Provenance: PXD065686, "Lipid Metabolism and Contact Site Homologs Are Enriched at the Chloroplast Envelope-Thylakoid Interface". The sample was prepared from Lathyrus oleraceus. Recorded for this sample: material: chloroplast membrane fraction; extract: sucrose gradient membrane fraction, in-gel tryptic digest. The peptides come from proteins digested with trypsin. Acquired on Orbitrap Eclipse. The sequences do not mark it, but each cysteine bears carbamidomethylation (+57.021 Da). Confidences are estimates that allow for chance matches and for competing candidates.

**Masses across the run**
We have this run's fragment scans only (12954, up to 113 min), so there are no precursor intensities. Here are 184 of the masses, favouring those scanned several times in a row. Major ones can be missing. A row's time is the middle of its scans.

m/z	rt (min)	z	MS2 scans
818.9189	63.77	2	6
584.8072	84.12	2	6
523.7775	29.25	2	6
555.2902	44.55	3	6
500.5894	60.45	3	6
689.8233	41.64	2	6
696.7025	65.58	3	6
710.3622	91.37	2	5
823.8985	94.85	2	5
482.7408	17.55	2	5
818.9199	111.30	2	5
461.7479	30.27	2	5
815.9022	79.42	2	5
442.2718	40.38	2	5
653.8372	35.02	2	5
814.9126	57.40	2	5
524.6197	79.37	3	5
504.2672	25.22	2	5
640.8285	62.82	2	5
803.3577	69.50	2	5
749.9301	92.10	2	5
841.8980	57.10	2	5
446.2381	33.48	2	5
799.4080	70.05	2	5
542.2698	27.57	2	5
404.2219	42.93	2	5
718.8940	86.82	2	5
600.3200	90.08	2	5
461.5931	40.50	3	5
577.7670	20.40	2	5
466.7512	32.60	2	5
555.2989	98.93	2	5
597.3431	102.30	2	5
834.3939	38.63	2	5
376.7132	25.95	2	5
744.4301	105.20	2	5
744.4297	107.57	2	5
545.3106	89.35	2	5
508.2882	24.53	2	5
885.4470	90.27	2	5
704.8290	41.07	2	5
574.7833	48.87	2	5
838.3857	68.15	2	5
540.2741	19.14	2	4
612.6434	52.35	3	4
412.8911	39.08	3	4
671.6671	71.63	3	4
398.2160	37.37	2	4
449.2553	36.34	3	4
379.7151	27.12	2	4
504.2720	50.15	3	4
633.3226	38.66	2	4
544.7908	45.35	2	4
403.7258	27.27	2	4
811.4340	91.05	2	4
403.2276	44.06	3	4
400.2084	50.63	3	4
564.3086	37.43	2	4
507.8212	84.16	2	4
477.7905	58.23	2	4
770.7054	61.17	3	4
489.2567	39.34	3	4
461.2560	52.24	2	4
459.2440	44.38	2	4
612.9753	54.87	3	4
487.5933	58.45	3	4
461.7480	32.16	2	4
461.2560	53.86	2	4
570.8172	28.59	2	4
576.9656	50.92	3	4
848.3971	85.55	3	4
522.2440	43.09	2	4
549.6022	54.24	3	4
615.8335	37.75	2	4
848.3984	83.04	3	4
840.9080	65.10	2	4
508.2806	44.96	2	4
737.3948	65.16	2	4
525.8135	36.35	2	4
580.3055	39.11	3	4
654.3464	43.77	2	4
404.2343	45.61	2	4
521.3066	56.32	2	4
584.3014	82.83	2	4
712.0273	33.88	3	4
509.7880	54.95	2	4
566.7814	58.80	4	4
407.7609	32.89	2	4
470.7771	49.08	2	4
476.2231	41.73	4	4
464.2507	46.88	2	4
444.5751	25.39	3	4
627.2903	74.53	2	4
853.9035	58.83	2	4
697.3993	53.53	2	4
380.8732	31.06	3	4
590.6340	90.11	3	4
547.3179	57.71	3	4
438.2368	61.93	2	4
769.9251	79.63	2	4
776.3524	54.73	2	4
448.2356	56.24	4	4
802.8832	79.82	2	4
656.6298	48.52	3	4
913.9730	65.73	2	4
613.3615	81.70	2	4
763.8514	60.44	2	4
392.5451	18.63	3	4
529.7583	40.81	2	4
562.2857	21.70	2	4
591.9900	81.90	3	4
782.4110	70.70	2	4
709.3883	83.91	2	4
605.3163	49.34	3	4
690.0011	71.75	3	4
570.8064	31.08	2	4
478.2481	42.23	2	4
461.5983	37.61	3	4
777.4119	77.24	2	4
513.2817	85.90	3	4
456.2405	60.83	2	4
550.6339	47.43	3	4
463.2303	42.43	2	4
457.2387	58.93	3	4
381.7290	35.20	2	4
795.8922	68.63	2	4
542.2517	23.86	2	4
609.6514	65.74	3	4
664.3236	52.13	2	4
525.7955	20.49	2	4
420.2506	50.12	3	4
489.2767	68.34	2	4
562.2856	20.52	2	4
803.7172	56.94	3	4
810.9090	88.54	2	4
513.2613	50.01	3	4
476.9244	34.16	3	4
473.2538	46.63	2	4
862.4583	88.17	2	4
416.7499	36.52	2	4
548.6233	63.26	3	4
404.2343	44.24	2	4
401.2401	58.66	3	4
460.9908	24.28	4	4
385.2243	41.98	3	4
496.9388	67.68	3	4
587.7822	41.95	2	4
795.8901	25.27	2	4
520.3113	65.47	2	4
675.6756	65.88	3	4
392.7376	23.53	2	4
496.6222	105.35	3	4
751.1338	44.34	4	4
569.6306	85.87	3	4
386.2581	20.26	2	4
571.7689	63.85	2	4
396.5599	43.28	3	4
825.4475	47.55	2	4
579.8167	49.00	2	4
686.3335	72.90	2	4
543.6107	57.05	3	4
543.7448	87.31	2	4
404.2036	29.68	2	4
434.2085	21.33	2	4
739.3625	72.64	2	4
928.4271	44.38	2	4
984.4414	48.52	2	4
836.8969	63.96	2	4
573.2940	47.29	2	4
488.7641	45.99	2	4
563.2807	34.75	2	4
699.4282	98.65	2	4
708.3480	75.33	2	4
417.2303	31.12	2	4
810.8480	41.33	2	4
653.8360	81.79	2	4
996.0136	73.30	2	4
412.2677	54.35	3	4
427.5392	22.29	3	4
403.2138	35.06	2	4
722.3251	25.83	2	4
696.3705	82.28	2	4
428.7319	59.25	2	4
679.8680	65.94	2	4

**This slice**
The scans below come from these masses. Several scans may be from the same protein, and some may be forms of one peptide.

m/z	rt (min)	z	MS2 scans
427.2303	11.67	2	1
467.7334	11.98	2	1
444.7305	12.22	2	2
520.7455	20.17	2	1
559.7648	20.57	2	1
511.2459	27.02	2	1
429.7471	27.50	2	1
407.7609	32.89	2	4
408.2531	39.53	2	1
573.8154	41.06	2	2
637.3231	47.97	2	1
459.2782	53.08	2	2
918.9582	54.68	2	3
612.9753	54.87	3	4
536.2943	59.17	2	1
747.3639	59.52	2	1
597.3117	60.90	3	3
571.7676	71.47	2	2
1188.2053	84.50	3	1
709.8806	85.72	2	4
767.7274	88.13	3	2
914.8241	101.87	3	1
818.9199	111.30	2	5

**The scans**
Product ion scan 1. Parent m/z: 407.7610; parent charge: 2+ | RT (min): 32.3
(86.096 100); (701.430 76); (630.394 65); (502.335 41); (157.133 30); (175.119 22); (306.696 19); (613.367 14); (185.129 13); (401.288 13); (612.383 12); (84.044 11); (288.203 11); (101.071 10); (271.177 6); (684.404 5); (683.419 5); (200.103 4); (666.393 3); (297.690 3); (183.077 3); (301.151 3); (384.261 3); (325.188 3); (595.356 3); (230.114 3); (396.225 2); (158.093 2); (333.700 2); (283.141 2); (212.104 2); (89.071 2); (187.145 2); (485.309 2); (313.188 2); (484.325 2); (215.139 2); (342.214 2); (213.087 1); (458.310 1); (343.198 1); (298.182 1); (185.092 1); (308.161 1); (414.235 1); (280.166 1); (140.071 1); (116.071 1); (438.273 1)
Identified fragments: 175.119 y1 +R, 288.203 y2 +L, 401.288 y3 +L, 502.335 y4 +T, 630.394 y5 +Q, 701.430 y6 +A, 185.129 b2 +IA, 313.188 b3 +Q, 414.235 b4 +T, 158.093 y1-NH3, 271.177 y2-NH3, 384.261 y3-NH3, 484.325 y4-H2O, 485.309 y4-NH3, 612.383 y5-H2O, 613.367 y5-NH3, 306.696 y5-H2O(2+), 683.419 y6-H2O, 684.404 y6-NH3, 342.214 y6-H2O(2+), 396.225 b4-H2O, 157.133 a2, 187.145 internal TL-CO, 200.103 internal AQ, 212.104 internal QT-H2O, 215.139 internal TL, 230.114 internal QT, 283.141 internal AQT-H2O, 301.151 internal AQT, 325.188 internal QTL-H2O, 343.198 internal QTL, 84.044 imm. Q-NH3, 86.096 imm. L/I, 101.071 imm. Q
Peptide matches:
1) IAQTLLR (0.99)

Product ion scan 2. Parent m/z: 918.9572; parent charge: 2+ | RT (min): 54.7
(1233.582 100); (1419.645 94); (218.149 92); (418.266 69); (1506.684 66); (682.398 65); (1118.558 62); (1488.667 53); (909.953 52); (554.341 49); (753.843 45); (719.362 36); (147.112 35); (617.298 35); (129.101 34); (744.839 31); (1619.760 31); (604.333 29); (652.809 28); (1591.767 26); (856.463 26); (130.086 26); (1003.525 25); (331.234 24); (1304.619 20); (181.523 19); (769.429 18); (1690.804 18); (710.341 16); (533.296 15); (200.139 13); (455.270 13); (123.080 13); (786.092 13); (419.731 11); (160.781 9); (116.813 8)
Identified fragments: 147.112 y1 +K, 218.149 y2 +A, 331.234 y3 +I, 418.266 y4 +S, 533.296 y5 +D, 604.333 y6 +A, 719.362 y7 +D, 455.270 b4, 554.341 b5 +V, 682.398 b6 +Q, 769.429 b7 +S, 856.463 b8 +S, 1003.525 b9 +F, 1118.558 b10 +D, 1233.582 b11 +D, 617.298 b11(2+), 1304.619 b12 +A, 652.809 b12(2+), 1419.645 b13 +D, 1506.684 b14 +S, 753.843 b14(2+), 1619.760 b15 +I, 1690.804 b16 +A, 129.101 y1-H2O, 130.086 y1-NH3, 200.139 y2-H2O, 419.731 b8-H2O(2+), 1488.667 b14-H2O, 744.839 b14-H2O(2+), 1591.767 a15, 909.953 precursor-H2O(2+)
Peptide matches:
1) RLNAVQSSFDDADSIAK (0.99)

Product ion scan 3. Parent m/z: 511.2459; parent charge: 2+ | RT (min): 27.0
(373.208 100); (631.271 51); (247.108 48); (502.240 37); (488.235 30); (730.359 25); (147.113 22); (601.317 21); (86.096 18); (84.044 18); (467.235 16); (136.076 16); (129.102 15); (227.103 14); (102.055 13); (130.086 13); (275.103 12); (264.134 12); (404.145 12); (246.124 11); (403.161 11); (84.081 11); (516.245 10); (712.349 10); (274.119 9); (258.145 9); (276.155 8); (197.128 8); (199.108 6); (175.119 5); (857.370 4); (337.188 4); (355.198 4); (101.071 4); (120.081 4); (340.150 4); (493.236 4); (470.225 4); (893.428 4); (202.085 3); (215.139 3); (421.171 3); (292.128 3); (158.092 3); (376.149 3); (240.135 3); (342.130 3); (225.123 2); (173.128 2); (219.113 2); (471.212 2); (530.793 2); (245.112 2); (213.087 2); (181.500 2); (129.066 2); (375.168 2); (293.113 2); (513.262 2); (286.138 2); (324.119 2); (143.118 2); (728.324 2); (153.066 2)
Identified fragments: 147.113 y1 +K, 276.155 y2 +E, 373.208 y3 +P, 488.235 y4 +D, 601.317 y5 +I, 730.359 y6 +E, 893.428 y7 +Y, 292.128 b2 +QY, 421.171 b3 +E, 129.102 y1-H2O, 130.086 y1-NH3, 258.145 y2-H2O, 355.198 y3-H2O, 470.225 y4-H2O, 471.212 y4-NH3, 712.349 y6-H2O, 274.119 b2-H2O, 275.103 b2-NH3, 403.161 b3-H2O, 404.145 b3-NH3, 516.245 b4-H2O, 631.271 b5-H2O, 728.324 b6-H2O, 857.370 b7-H2O, 101.071 a1, 264.134 a2, 502.240 precursor-H2O(2+), 199.108 internal PE-CO, 213.087 internal DP, 227.103 internal PE, 293.113 internal YE, 324.119 internal DPE-H2O, 342.130 internal DPE, 84.044 imm. E-H2O, 84.081 imm. K-NH3, 86.096 imm. L/I, 102.055 imm. E, 136.076 imm. Y
Peptide matches:
1) QYEIDPEK (0.99)

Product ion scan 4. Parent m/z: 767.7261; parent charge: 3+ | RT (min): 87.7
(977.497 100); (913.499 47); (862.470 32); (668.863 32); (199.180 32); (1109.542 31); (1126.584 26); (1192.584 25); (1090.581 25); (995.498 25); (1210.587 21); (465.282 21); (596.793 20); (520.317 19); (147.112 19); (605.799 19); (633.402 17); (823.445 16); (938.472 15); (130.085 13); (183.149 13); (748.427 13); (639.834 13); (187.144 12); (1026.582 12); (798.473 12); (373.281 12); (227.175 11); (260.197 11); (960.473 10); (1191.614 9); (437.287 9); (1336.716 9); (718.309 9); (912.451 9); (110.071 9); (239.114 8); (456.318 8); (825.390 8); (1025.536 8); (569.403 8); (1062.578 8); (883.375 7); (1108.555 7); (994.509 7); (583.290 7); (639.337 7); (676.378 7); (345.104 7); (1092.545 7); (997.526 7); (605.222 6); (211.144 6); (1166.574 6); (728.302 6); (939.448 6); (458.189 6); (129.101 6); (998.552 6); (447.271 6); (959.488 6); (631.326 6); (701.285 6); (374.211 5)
Identified fragments: nothing assigned
Peptide matches: unidentified
Part of the spectrum fits: IITHPNFNGNTLDNDIM(+15.99)LIK, 3+, precursor 767.06. Ions: 147.112 y1, 227.175 b2, 260.197 y2, 373.281 y3, 465.282 b4, 520.317 y4, 633.402 y5, 676.378 b6, 748.427 y6, 823.445 b7, 862.470 y7, 977.497 y8, 994.509 b9, 1090.581 y9, 1108.555 b10

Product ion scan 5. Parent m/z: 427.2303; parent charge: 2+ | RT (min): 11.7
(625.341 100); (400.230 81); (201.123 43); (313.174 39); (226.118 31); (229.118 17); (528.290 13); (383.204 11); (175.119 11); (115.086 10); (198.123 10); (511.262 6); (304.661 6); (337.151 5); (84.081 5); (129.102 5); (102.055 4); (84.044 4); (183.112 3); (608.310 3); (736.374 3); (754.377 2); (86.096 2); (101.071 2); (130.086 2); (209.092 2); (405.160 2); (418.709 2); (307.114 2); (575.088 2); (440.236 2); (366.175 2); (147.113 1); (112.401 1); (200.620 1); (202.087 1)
Identified fragments: 175.119 y1 +R, 400.230 y3 +PQ, 528.290 y4 +Q, 625.341 y5 +P, 313.174 y5(2+), 754.377 y6 +E, 229.118 b2 +VE, 383.204 y3-NH3, 511.262 y4-NH3, 608.310 y5-NH3, 304.661 y5-NH3(2+), 736.374 y6-H2O, 201.123 a2, 198.123 internal PQ-CO, 226.118 internal PQ, 84.044 imm. E-H2O, 101.071 imm. Q, 102.055 imm. E
Peptide matches:
1) VEPQPQR (0.99)

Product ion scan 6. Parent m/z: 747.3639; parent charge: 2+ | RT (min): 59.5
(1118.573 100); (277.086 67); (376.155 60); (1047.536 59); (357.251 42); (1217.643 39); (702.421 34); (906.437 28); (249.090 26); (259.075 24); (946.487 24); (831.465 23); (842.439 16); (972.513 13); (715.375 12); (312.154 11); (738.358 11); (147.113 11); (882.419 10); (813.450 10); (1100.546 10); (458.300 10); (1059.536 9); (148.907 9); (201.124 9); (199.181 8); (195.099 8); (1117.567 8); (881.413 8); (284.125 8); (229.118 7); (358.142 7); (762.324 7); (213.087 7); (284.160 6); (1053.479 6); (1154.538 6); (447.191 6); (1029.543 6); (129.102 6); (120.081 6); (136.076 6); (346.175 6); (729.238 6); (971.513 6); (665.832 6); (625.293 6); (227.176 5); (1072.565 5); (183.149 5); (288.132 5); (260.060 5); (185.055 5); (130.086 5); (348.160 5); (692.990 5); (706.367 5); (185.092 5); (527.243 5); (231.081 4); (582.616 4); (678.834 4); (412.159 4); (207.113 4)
Identified fragments: 147.113 y1 +K, 357.251 y3 +PI, 458.300 y4 +T, 702.421 y6 +PF, 831.465 y7 +E, 946.487 y8 +D, 1047.536 y9 +T, 1118.573 y10 +A, 1217.643 y11 +V, 277.086 b2 +M(+15.99)E, 376.155 b3 +V, 447.191 b4 +A, 129.102 y1-H2O, 130.086 y1-NH3, 813.450 y7-H2O, 213.087 b2-CH4SO, 259.075 b2-H2O, 312.154 b3-CH4SO, 358.142 b3-H2O, 249.090 a2, 348.160 a3, 738.358 precursor-H2O(2+), 201.124 internal EV-CO, 229.118 internal EV, 346.175 internal PFT, 120.081 imm. F
Peptide matches:
1) M(+15.99)EVATDEPFTPIK (0.99)

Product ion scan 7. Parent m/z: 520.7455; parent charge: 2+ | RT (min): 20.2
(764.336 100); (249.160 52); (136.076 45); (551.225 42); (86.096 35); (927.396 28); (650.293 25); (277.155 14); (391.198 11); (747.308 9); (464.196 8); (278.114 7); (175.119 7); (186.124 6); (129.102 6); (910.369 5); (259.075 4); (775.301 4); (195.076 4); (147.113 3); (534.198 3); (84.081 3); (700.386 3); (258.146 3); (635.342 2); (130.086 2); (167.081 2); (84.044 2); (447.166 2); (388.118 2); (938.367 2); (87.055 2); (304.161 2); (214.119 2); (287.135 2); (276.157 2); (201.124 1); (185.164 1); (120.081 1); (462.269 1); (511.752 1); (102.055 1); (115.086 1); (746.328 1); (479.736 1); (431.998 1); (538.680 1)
Identified fragments: 175.119 y1 +R, 304.161 y2 +E, 464.196 y3 +C, 551.225 y4 +S, 650.293 y5 +V, 764.336 y6 +N, 927.396 y7 +Y, 277.155 b2 +IY, 391.198 b3 +N, 287.135 y2-NH3, 447.166 y3-NH3, 534.198 y4-NH3, 746.328 y6-H2O, 747.308 y6-NH3, 910.369 y7-NH3, 249.160 a2, 186.124 internal NV-CO, 214.119 internal NV, 278.114 internal YN, 84.044 imm. E-H2O, 86.096 imm. L/I, 87.055 imm. N, 102.055 imm. E, 136.076 imm. Y
Peptide matches:
1) IYNVSCER (0.99)

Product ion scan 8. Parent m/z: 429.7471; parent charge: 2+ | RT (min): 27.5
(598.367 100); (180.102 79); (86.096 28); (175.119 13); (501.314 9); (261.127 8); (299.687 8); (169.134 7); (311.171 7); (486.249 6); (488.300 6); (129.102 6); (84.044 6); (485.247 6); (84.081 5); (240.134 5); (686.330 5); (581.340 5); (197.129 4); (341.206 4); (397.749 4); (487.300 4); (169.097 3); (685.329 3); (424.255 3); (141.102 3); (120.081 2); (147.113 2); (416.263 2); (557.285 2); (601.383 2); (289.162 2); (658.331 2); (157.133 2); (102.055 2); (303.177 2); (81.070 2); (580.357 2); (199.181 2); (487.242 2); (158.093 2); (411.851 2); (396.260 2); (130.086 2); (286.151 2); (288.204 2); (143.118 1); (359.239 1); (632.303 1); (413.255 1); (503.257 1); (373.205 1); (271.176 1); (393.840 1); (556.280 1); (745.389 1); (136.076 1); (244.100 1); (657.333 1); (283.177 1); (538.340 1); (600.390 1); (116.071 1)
Identified fragments: 175.119 y1 +R, 288.204 y2 +L, 359.239 y3 +A, 501.314 y5 +AA, 598.367 y6 +P, 299.687 y6(2+), 373.205 y7(2+) +M(+15.99), 261.127 b2 +LM(+15.99), 158.093 y1-NH3, 271.176 y2-NH3, 413.255 y4-NH3, 581.340 y6-NH3, 341.206 y7-CH4SO(2+), 197.129 b2-CH4SO, 397.749 precursor-CH4SO(2+), 141.102 internal PA-CO, 169.097 internal PA, 240.134 internal PAA, 311.171 internal PAAA, 424.255 internal PAAAL, 86.096 imm. L/I
Peptide matches:
1) LM(+15.99)PAAALR (0.99)
Probably co-isolated: RVNDAEIALQR, 3+, precursor 428.91. Ions: 303.177 y2, 416.263 y3, 485.247 b4, 487.300 y4, 556.280 b5, 685.329 b6

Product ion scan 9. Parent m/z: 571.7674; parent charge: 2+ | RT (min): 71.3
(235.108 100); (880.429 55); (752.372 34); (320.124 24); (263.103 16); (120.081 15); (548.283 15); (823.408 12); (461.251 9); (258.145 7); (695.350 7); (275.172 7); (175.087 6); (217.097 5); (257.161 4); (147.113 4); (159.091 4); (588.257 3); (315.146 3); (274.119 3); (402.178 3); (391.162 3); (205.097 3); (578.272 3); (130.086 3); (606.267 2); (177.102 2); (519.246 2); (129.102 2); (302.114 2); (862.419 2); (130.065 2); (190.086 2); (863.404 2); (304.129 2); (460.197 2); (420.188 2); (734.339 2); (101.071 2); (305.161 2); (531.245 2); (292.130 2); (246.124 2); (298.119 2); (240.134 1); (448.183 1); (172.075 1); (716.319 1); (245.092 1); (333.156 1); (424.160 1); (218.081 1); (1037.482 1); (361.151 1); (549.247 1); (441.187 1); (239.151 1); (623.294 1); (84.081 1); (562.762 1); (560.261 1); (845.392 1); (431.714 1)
Identified fragments: 147.113 y1 +K, 275.172 y2 +Q, 461.251 y3 +W, 548.283 y4 +S, 695.350 y5 +F, 752.372 y6 +G, 823.408 y7 +A, 880.429 y8 +G, 263.103 b2 +DF, 320.124 b3 +G, 391.162 b4 +A, 448.183 b5 +G, 129.102 y1-H2O, 130.086 y1-NH3, 257.161 y2-H2O, 258.145 y2-NH3, 862.419 y8-H2O, 863.404 y8-NH3, 431.714 y8-H2O(2+), 245.092 b2-H2O, 302.114 b3-H2O, 235.108 a2, 292.130 a3, 420.188 a5, 562.762 precursor-H2O(2+), 177.102 internal FG-CO, 205.097 internal FG, 246.124 internal SW-CO, 274.119 internal SW, 315.146 internal WQ, 333.156 internal FGAG, 402.178 internal SWQ, 549.247 internal FSWQ, 84.081 imm. K-NH3, 101.071 imm. Q, 120.081 imm. F, 159.091 imm. W
Peptide matches:
1) DFGAGFSWQK (0.99)

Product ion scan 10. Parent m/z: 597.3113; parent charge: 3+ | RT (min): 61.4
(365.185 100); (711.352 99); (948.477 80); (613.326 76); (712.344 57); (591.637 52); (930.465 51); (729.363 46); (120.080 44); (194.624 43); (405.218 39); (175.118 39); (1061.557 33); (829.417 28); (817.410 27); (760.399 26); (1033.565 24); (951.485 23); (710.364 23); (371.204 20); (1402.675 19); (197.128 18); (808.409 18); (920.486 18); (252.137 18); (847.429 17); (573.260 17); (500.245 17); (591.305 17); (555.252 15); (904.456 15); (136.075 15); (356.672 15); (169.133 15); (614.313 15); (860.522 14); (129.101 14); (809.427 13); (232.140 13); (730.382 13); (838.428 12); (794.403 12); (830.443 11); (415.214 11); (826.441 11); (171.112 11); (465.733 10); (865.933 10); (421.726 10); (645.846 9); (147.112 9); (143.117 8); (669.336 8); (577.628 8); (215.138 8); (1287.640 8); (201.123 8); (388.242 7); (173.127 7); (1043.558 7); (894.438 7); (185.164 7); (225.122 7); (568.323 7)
Identified fragments: 175.118 y1 +R, 388.242 y3 +GR, 194.624 y3(2+), 252.137 y4(2+) +D, 729.363 y6 +PE, 365.185 y6(2+), 421.726 y7(2+) +I, 645.846 y11(2+), 710.364 y12(2+) +E, 817.410 y14(2+) +VD, 371.204 b3 +RVD, 500.245 b4 +E, 613.326 b5 +L, 760.399 b6 +F, 847.429 b7 +S, 948.477 b8 +T, 1061.557 b9 +I, 1402.675 b12 +PED, 808.409 b14(2+) +GR, 711.352 y6-H2O, 712.344 y6-NH3, 356.672 y6-NH3(2+), 120.080 b2-NH3(2+), 829.417 b7-H2O, 415.214 b7-H2O(2+), 930.465 b8-H2O, 465.733 b8-H2O(2+), 1043.558 b9-H2O, 920.486 a8, 1033.565 a9, 591.305 precursor-H2O(3+), 591.637 precursor-NH3(3+), 197.128 internal TI-H2O, 215.138 internal TI, 555.252 internal PEDGR
Peptide matches:
1) RVDELFSTIPEDGRR (0.99)

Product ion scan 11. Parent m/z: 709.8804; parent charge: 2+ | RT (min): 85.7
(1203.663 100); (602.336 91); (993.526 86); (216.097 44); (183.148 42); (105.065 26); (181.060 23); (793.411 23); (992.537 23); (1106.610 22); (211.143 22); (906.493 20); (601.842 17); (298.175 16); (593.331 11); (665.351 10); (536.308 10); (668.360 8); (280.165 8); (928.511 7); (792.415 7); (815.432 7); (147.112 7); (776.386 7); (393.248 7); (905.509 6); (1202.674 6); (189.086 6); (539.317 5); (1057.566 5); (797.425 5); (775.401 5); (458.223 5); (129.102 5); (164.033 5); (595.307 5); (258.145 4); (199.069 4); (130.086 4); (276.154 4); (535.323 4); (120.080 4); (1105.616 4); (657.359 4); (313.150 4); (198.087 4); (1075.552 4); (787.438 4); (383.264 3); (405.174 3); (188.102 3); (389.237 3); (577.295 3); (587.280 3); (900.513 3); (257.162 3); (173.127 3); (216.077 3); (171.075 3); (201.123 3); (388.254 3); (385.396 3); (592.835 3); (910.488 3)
Identified fragments: 147.112 y1 +K, 276.154 y2 +Q(+0.98), 389.237 y3 +L, 536.308 y4 +F, 665.351 y5 +E, 793.411 y6 +Q, 906.493 y7 +I, 993.526 y8 +S, 1106.610 y9 +L, 1203.663 y10 +P, 602.336 y10(2+), 216.097 b2 +SQ, 313.150 b3 +P, 129.102 y1-H2O, 130.086 y1-NH3, 258.145 y2-H2O, 775.401 y6-H2O, 776.386 y6-NH3, 593.331 y10-H2O(2+), 657.359 y11-H2O(2+), 198.087 b2-H2O, 199.069 b2-NH3, 188.102 a2, 173.127 internal LS-CO, 183.148 internal PL-CO, 201.123 internal LS, 211.143 internal PL, 280.165 internal PLS-H2O, 298.175 internal PLS, 405.174 internal QEF, 458.223 internal SIQE, 539.317 internal PLSIQ, 668.360 internal PLSIQE, 120.080 imm. F
Peptide matches:
1) SQPLSIQEFLQ(+0.98)K (0.98)

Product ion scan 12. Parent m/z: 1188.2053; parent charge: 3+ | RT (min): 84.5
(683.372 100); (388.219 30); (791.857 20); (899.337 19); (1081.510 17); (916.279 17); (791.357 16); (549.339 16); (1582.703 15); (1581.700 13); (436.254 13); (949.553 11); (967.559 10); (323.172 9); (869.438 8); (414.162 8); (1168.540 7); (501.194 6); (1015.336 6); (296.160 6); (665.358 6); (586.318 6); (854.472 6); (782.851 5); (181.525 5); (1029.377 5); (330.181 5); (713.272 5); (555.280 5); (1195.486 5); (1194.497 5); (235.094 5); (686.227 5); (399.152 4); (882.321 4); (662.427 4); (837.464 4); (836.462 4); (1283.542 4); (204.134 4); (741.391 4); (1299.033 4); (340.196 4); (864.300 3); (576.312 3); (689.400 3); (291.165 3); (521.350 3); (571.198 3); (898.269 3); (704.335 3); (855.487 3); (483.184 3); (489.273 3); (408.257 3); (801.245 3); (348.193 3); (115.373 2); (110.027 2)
Identified fragments: 204.134 y2 +GK, 291.165 y3 +S, 388.219 y4 +P, 489.273 y5 +T, 586.318 y6 +P, 683.372 y7 +P, 869.438 y9 +GE, 1081.510 y11 +PD, 1168.540 y12 +S, 1581.700 y16, 791.357 y16(2+), 348.193 b3 +IFS, 741.391 b8, 854.472 b9 +L, 967.559 b10 +L, 665.358 y7-H2O, 782.851 y16-NH3(2+), 330.181 b3-H2O, 836.462 b9-H2O, 949.553 b10-H2O, 296.160 internal PPT, 323.172 internal APGP, 399.152 internal PDGE, 414.162 internal PSND, 436.254 internal PGPAL, 501.194 internal PSNDS, 549.339 internal PGPALL, 571.198 internal PENDD, 686.227 internal PENDDD, 791.857 y16(2+) isotope, 837.464 b9-H2O isotope, 1582.703 y16 isotope
Peptide matches:
1) IFSAPGPALLPENDDDDDVPSNDSPDGEPPTPSGK (0.90)

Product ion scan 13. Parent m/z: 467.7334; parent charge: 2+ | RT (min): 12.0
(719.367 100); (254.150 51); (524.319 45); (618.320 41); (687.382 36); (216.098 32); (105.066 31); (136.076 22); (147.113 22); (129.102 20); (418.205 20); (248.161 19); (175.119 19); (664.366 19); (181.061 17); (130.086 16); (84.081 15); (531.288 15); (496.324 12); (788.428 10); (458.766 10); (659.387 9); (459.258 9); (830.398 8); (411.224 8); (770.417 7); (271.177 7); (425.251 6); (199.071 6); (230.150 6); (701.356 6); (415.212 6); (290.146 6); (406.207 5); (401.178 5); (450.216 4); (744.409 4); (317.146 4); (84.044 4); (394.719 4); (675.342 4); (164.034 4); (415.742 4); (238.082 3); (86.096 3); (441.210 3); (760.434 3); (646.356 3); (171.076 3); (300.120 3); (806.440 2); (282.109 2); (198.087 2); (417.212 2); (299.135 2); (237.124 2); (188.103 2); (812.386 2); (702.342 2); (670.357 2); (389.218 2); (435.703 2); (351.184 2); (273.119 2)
Identified fragments: 175.119 y1 +R, 290.146 y2 +D, 418.205 y3 +Q, 531.288 y4 +I, 618.320 y5 +S, 719.367 y6 +T, 216.098 b2 +SQ, 317.146 b3 +T, 273.119 y2-NH3, 401.178 y3-NH3, 701.356 y6-H2O, 702.342 y6-NH3, 351.184 y6-H2O(2+), 830.398 y7-NH3, 415.212 y7-H2O(2+), 198.087 b2-H2O, 199.071 b2-NH3, 299.135 b3-H2O, 300.120 b3-NH3, 188.103 a2, 84.044 imm. Q-NH3, 86.096 imm. L/I
Peptide matches:
1) SQTSIQDR (0.99)

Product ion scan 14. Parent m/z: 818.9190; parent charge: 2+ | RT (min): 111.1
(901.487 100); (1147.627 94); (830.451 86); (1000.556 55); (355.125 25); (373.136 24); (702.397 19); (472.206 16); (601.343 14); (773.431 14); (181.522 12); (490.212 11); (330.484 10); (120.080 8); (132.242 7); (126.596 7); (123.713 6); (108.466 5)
Identified fragments: 601.343 y6, 702.397 y7 +T, 773.431 y8 +A, 830.451 y9 +G, 901.487 y10 +A, 1000.556 y11 +V, 1147.627 y12 +F, 490.212 b5, 373.136 b4-H2O, 472.206 b5-H2O, 120.080 imm. F
Peptide matches:
1) DSSTVFVAGATGQAGIR (0.90)

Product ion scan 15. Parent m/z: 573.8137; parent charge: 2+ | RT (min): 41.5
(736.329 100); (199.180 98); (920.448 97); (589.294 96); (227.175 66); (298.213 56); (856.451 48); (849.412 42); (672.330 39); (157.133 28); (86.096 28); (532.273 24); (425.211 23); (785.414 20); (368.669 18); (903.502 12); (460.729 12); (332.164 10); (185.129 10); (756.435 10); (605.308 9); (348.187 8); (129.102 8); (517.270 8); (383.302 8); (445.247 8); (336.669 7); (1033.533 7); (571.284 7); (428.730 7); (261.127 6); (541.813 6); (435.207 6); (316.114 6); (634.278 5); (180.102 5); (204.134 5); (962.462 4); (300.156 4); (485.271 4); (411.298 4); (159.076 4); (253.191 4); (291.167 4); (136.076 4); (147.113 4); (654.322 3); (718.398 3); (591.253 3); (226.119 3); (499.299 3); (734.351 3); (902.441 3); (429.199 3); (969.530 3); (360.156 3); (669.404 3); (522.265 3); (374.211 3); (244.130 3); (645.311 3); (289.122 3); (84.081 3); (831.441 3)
Identified fragments: 147.113 y1 +K, 204.134 y2 +G, 291.167 y3 +S, 348.187 y4 +G, 532.273 y6 +PS, 589.294 y7 +G, 736.329 y8 +M(+15.99), 368.669 y8(2+), 849.412 y9 +I, 425.211 y9(2+), 920.448 y10 +A, 460.729 y10(2+), 1033.533 y11 +L, 517.270 y11(2+), 227.175 b2 +LL, 298.213 b3 +A, 411.298 b4 +I, 129.102 y1-H2O, 571.284 y7-H2O, 672.330 y8-CH4SO, 336.669 y8-CH4SO(2+), 360.156 y8-NH3(2+), 785.414 y9-CH4SO, 856.451 y10-CH4SO, 902.441 y10-H2O, 428.730 y10-CH4SO(2+), 969.530 y11-CH4SO, 485.271 y11-CH4SO(2+), 199.180 a2, 383.302 a4, 541.813 precursor-CH4SO(2+), 157.133 internal LA-CO, 185.129 internal LA, 261.127 internal IM(+15.99), 332.164 internal AIM(+15.99), 445.247 internal LAIM(+15.99), 84.081 imm. K-NH3, 86.096 imm. L/I
Peptide matches:
1) LLAIM(+15.99)GPSGSGK (0.99)

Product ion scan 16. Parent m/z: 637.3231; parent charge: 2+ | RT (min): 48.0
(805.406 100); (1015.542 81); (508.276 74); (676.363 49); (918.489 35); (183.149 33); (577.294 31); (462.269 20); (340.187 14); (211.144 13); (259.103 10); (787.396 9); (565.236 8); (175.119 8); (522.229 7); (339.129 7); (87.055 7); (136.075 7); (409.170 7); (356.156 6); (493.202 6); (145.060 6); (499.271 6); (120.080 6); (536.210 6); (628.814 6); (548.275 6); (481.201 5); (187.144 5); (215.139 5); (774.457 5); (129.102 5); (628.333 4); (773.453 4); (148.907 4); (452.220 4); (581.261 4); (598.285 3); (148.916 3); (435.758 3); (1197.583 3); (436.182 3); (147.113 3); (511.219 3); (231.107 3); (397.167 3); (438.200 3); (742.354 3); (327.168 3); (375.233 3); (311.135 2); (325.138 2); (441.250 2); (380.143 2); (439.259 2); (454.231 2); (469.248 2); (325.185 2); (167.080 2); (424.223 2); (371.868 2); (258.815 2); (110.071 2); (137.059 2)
Identified fragments: 175.119 y1 +R, 375.233 y3 +SL, 462.269 y4 +S, 577.294 y5 +D, 676.363 y6 +V, 805.406 y7 +E, 918.489 y8 +I, 1015.542 y9 +P, 508.276 y9(2+), 145.060 b2 +SG, 259.103 b3 +N, 356.156 b4 +P, 469.248 b5 +I, 598.285 b6 +E, 787.396 y7-H2O, 499.271 y9-H2O(2+), 339.129 b4-NH3, 452.220 b5-NH3, 581.261 b6-NH3, 231.107 a3, 628.814 precursor-NH3(2+), 183.149 internal PI-CO, 211.144 internal PI, 325.185 internal NPI, 340.187 internal PIE, 439.259 internal PIEV, 454.231 internal NPIE, 87.055 imm. N
Peptide matches:
1) SGNPIEVDSSLR (0.99)

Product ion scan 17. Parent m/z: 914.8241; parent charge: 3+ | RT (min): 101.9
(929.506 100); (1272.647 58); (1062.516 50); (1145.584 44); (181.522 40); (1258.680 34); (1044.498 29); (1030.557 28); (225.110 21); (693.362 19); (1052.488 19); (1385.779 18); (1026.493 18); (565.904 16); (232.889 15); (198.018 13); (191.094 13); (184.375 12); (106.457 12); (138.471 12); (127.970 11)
Identified fragments: 929.506 y9, 1030.557 y10 +T, 1145.584 y11 +D, 1258.680 y12 +I, 1062.516 b10, 1272.647 b12 +PL, 1044.498 b10-H2O
Peptide matches:
1) LPVNSFTDSTPLIVIDTPSSVVQQGK (0.60)

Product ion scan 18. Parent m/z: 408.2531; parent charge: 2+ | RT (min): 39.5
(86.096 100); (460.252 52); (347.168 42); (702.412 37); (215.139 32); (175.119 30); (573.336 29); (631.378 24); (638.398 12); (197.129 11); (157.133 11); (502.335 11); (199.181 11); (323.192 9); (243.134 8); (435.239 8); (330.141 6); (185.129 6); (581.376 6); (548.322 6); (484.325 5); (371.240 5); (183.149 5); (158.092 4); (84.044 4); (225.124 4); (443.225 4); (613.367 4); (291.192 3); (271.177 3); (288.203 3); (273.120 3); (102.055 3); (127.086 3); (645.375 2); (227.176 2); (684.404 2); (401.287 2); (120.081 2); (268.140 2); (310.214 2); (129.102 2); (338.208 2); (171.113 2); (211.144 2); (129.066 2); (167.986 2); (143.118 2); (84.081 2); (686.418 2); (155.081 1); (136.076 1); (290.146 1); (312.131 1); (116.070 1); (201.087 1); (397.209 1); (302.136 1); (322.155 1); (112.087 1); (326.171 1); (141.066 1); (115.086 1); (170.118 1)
Against scan 1, this peptide measures about 0.98 Da heavier. Recurring here: scan 1's b2, y1, y2, y3 and y4. Moved by the same mass: that scan's y5 to 631.378, y6 to 702.412.
Identified fragments: 175.119 y1 +R, 288.203 y2 +L, 401.287 y3 +L, 502.335 y4 +T, 631.378 y5 +Q(+0.98), 702.412 y6 +A, 185.129 b2 +IA, 158.092 y1-NH3, 271.177 y2-NH3, 484.325 y4-H2O, 613.367 y5-H2O, 684.404 y6-H2O, 397.209 b4-H2O, 157.133 a2, 197.129 internal TL-H2O, 199.181 internal LL-CO, 201.087 internal AQ(+0.98), 215.139 internal TL, 227.176 internal LL, 302.136 internal AQ(+0.98)T, 86.096 imm. L/I, 112.087 imm. R-NH3
Peptide matches:
1) IAQ(+0.98)TLLR (0.99)

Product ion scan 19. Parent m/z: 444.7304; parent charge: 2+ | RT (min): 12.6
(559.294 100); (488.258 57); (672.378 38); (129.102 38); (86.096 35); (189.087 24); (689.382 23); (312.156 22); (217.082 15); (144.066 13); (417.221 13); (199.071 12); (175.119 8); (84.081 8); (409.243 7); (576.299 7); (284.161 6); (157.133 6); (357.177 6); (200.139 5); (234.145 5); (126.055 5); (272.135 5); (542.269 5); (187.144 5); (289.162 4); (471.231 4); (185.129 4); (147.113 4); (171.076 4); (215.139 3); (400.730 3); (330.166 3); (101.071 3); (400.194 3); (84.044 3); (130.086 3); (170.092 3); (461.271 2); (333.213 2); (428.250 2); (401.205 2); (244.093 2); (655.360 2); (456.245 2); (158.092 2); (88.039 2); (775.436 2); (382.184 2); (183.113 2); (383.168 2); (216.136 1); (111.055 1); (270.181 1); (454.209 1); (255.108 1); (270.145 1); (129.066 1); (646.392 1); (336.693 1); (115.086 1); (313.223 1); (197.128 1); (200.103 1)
Identified fragments: 175.119 y1 +R, 289.162 y2 +N, 417.221 y3 +Q, 488.258 y4 +A, 559.294 y5 +A, 672.378 y6 +L, 336.693 y6(2+), 217.082 b2 +DT, 330.166 b3 +L, 401.205 b4 +A, 158.092 y1-NH3, 272.135 y2-NH3, 400.194 y3-NH3, 471.231 y4-NH3, 542.269 y5-NH3, 199.071 b2-H2O, 312.156 b3-H2O, 88.039 a1, 189.087 a2, 157.133 internal LA-CO, 185.129 internal LA, 187.144 internal TL-CO, 197.128 internal TL-H2O, 200.103 internal AQ, 215.139 internal TL, 84.044 imm. Q-NH3, 86.096 imm. L/I, 101.071 imm. Q
Peptide matches:
1) DTLAAQNR (0.99)
Probably co-isolated: AKLDQVSK, 2+, precursor 444.76. Ions: 147.113 y1, 200.139 b2, 234.145 y2, 313.223 b3, 333.213 y3, 428.250 b4, 461.271 y4, 576.299 y5, 689.382 y6

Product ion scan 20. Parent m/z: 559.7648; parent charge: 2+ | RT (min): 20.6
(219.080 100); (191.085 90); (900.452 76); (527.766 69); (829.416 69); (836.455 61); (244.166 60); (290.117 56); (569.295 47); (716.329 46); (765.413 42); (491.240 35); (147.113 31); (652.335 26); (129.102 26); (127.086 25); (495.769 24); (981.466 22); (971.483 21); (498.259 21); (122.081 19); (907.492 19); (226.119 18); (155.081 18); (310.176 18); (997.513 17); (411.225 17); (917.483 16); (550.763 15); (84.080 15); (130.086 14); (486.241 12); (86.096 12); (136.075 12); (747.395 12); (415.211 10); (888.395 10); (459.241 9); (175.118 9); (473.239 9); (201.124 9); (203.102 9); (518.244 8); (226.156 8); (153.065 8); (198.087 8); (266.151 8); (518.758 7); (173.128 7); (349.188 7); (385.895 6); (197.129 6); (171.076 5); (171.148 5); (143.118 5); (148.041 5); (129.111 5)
Identified fragments: 147.113 y1 +K, 310.176 y2 +Y, 411.225 y3 +T, 498.259 y4 +S, 569.295 y5 +A, 716.329 y6 +M(+15.99), 829.416 y7 +L, 415.211 y7(2+), 900.452 y8 +A, 971.483 y9 +A, 486.241 y9(2+), 219.080 b2 +M(+15.99)A, 290.117 b3 +A, 129.102 y1-H2O, 130.086 y1-NH3, 652.335 y6-CH4SO, 765.413 y7-CH4SO, 836.455 y8-CH4SO, 907.492 y9-CH4SO, 155.081 b2-CH4SO, 226.119 b3-CH4SO, 191.085 a2, 527.766 precursor-CH4SO(2+), 550.763 precursor-H2O(2+), 84.080 imm. K-NH3, 86.096 imm. L/I, 136.075 imm. Y
Peptide matches:
1) M(+15.99)AALM(+15.99)ASTYK (0.99)

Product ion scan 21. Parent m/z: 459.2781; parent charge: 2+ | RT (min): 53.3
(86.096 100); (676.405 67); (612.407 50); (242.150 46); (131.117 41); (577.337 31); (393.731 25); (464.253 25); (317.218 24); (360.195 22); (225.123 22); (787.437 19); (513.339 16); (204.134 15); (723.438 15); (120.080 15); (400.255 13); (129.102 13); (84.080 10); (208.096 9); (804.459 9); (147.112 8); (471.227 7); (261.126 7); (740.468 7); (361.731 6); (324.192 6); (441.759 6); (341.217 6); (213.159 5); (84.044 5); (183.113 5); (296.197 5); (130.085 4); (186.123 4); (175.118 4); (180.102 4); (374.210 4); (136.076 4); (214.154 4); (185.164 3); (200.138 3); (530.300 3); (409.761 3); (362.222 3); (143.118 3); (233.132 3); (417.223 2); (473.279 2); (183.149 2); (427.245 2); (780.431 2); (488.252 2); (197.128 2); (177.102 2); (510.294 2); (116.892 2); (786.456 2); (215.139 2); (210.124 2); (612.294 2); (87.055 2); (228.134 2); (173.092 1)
Identified fragments: 147.112 y1 +K, 204.134 y2 +G, 317.218 y3 +L, 464.253 y4 +M(+15.99), 577.337 y5 +I, 676.405 y6 +V, 804.459 y7 +Q, 242.150 b2 +LQ, 341.217 b3 +V, 129.102 y1-H2O, 130.085 y1-NH3, 186.123 y2-H2O, 400.255 y4-CH4SO, 513.339 y5-CH4SO, 612.407 y6-CH4SO, 740.468 y7-CH4SO, 787.437 y7-NH3, 225.123 b2-NH3, 324.192 b3-NH3, 214.154 a2, 185.164 internal VI-CO, 200.138 internal QV-CO, 213.159 internal VI, 228.134 internal QV, 233.132 internal IM(+15.99)-CO, 261.126 internal IM(+15.99), 360.195 internal VIM(+15.99), 374.210 internal IM(+15.99)L, 473.279 internal VIM(+15.99)L, 488.252 internal QVIM(+15.99), 84.044 imm. Q-NH3, 84.080 imm. K-NH3, 86.096 imm. L/I
Peptide matches:
1) LQVIM(+15.99)LGK (0.99)

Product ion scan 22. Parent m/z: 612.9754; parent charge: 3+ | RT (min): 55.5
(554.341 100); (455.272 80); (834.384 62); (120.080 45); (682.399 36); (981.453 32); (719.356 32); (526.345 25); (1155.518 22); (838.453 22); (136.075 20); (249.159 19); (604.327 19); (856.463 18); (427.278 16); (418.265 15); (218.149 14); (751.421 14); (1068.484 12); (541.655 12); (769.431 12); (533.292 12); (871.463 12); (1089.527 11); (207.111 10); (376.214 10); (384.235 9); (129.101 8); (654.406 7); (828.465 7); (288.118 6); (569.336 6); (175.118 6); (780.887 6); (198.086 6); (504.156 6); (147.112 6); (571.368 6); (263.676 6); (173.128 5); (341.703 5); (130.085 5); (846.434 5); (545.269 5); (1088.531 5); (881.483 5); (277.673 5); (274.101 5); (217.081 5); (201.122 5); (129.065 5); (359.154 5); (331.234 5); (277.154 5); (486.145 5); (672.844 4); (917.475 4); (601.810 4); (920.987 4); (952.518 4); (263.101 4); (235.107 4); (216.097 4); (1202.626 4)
Same neutral mass as scan 2, at another charge. The peaks in common include that scan's b8, y1, y2, y3, y4, y5, y6 and y7.
Identified fragments: 147.112 y1 +K, 218.149 y2 +A, 331.234 y3 +I, 418.265 y4 +S, 533.292 y5 +D, 604.327 y6 +A, 719.356 y7 +D, 834.384 y8 +D, 981.453 y9 +F, 1068.484 y10 +S, 1155.518 y11 +S, 384.235 b3 +RLN, 455.272 b4 +A, 554.341 b5 +V, 277.673 b5(2+), 682.399 b6 +Q, 341.703 b6(2+), 769.431 b7 +S, 856.463 b8 +S, 129.101 y1-H2O, 130.085 y1-NH3, 201.122 y2-NH3, 751.421 b7-H2O, 376.214 b7-H2O(2+), 838.453 b8-H2O, 427.278 a4, 526.345 a5, 654.406 a6, 828.465 a8, 198.086 internal QS-H2O, 207.111 internal SF-CO, 216.097 internal QS, 235.107 internal SF, 263.101 internal FD, 274.101 internal ADS, 120.080 imm. F
Peptide matches:
1) RLNAVQSSFDDADSIAK (0.99)

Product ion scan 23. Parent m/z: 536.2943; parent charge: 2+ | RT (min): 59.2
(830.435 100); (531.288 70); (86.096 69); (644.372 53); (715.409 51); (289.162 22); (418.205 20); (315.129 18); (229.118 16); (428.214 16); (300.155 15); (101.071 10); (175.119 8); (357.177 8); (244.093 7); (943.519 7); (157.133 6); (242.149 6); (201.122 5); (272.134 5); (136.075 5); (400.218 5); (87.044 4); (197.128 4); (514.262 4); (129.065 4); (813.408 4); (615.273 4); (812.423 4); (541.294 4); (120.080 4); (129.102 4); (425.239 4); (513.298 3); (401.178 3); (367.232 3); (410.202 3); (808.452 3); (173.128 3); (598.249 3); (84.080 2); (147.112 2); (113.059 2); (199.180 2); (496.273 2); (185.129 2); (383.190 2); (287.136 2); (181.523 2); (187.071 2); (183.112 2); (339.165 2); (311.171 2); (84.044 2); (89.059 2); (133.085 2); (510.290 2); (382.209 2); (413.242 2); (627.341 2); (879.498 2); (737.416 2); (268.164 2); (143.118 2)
Identified fragments: 175.119 y1 +R, 289.162 y2 +N, 418.205 y3 +E, 531.288 y4 +I, 644.372 y5 +I, 715.409 y6 +A, 830.435 y7 +D, 943.519 y8 +I, 129.065 b2 +GA, 242.149 b3 +I, 357.177 b4 +D, 428.214 b5 +A, 541.294 b6 +I, 272.134 y2-NH3, 401.178 y3-NH3, 514.262 y4-NH3, 627.341 y5-NH3, 812.423 y7-H2O, 813.408 y7-NH3, 339.165 b4-H2O, 410.202 b5-H2O, 101.071 a2, 400.218 a5, 157.133 internal AI-CO, 185.129 internal AI, 187.071 internal DA, 201.122 internal ID-CO, 229.118 internal ID, 244.093 internal EN, 300.155 internal AID, 413.242 internal IDAI, 84.044 imm. E-H2O, 86.096 imm. L/I
Peptide matches:
1) GAIDAIIENR (0.99)
Probably co-isolated: DKAADNIAANLYTVK, 3+, precursor 536.29. Ions: 147.112 y1, 510.290 y4, 615.273 b6, 737.416 y6, 808.452 y7, 879.498 y8

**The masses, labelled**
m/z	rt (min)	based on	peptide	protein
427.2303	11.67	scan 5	VEPQPQR	Multiple organellar RNA editing factor 2 (A0A9D4WAX6)
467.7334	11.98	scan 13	SQTSIQDR	Variant 2, ABC transporter G member 7 (A0A9D5AB04)
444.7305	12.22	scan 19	DTLAAQNR	Variant 2, ABC transporter G member 7 (A0A9D5AB04)
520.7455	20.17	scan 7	IYNVSCER	Multiple organellar RNA editing factor 2 (A0A9D4WAX6)
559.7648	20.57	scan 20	M(+15.99)AALM(+15.99)ASTYK	Zeaxanthin epoxidase, chloroplastic (A0A9D4XFT2)
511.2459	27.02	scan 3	QYEIDPEK	Uncharacterized protein (A0A9D4WTL2)
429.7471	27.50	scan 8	LM(+15.99)PAAALR	Mitochondrial Rho GTPase (A0A9D4W4X0)
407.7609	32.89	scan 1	IAQTLLR	NAD(P)-binding domain-containing protein (A0A9D4ZZT6)
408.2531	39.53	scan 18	IAQ(+0.98)TLLR	NAD(P)-binding domain-containing protein (A0A9D4ZZT6)
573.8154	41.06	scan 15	LLAIM(+15.99)GPSGSGK	Variant 2, ABC transporter G member 7 (A0A9D5AB04)
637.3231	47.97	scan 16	SGNPIEVDSSLR	Zeaxanthin epoxidase, chloroplastic (A0A9D4XFT2)
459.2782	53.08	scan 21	LQVIM(+15.99)LGK	a variant or close relative of ADP/ATP translocase (A0A9D5AIV8)
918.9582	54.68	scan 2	RLNAVQSSFDDADSIAK	NAD(P)-binding domain-containing protein (A0A9D4ZZT6)
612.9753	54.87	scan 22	RLNAVQSSFDDADSIAK	NAD(P)-binding domain-containing protein (A0A9D4ZZT6)
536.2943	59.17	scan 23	GAIDAIIENR	ATP-dependent Clp protease proteolytic subunit (A0A9D5AWC5)
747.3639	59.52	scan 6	M(+15.99)EVATDEPFTPIK	inorganic diphosphatase (A0A9D5BRC8)
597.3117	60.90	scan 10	RVDELFSTIPEDGRR	NAD(P)-binding domain-containing protein (A0A9D4ZZT6)
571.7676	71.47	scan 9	DFGAGFSWQK	NAD(P)-binding domain-containing protein (A0A9D4ZZT6)
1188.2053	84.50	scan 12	IFSAPGPALLPENDDDDDVPSNDSPDGEPPTPSGK	Variant 2, ABC transporter G member 7 (A0A9D5AB04)
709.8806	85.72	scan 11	SQPLSIQEFLQ(+0.98)K	NAD(P)-binding domain-containing protein (A0A9D4ZZT6)
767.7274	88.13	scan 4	unassigned	-
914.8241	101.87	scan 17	LPVNSFTDSTPLIVIDTPSSVVQQGK (uncertain)	Mitochondrial Rho GTPase (A0A9D4W4X0), if the peptide is right
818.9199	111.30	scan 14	DSSTVFVAGATGQAGIR	NAD(P)-binding domain-containing protein (A0A9D4ZZT6)

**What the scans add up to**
- Scans 1, 2, 9, 10, 11, 14, 18 and 22: 6 peptides of NAD(P)-binding domain-containing protein (KIW84_075688, A0A9D4ZZT6). These scans cover residues 107-130, 165-181, 254-265, 343-357 and 410-419 of its 503 residues.
- Scans 5 and 7: 2 peptides of Multiple organellar RNA editing factor 2 (KIW84_063336, A0A9D4WAX6). These scans cover residues 123-130 and 189-195 of its 216 residues.
- Scans 12, 13, 15 and 19: 4 peptides of Variant 2, ABC transporter G member 7 (KIW84_065945, A0A9D5AB04). These scans cover residues 122-156, 195-206, 528-535 and 727-734 of its 818 residues.
- Scans 16 and 20: 2 peptides of Zeaxanthin epoxidase, chloroplastic (KIW84_042651, A0A9D4XFT2). These scans cover residues 411-422 and 441-450 of its 664 residues.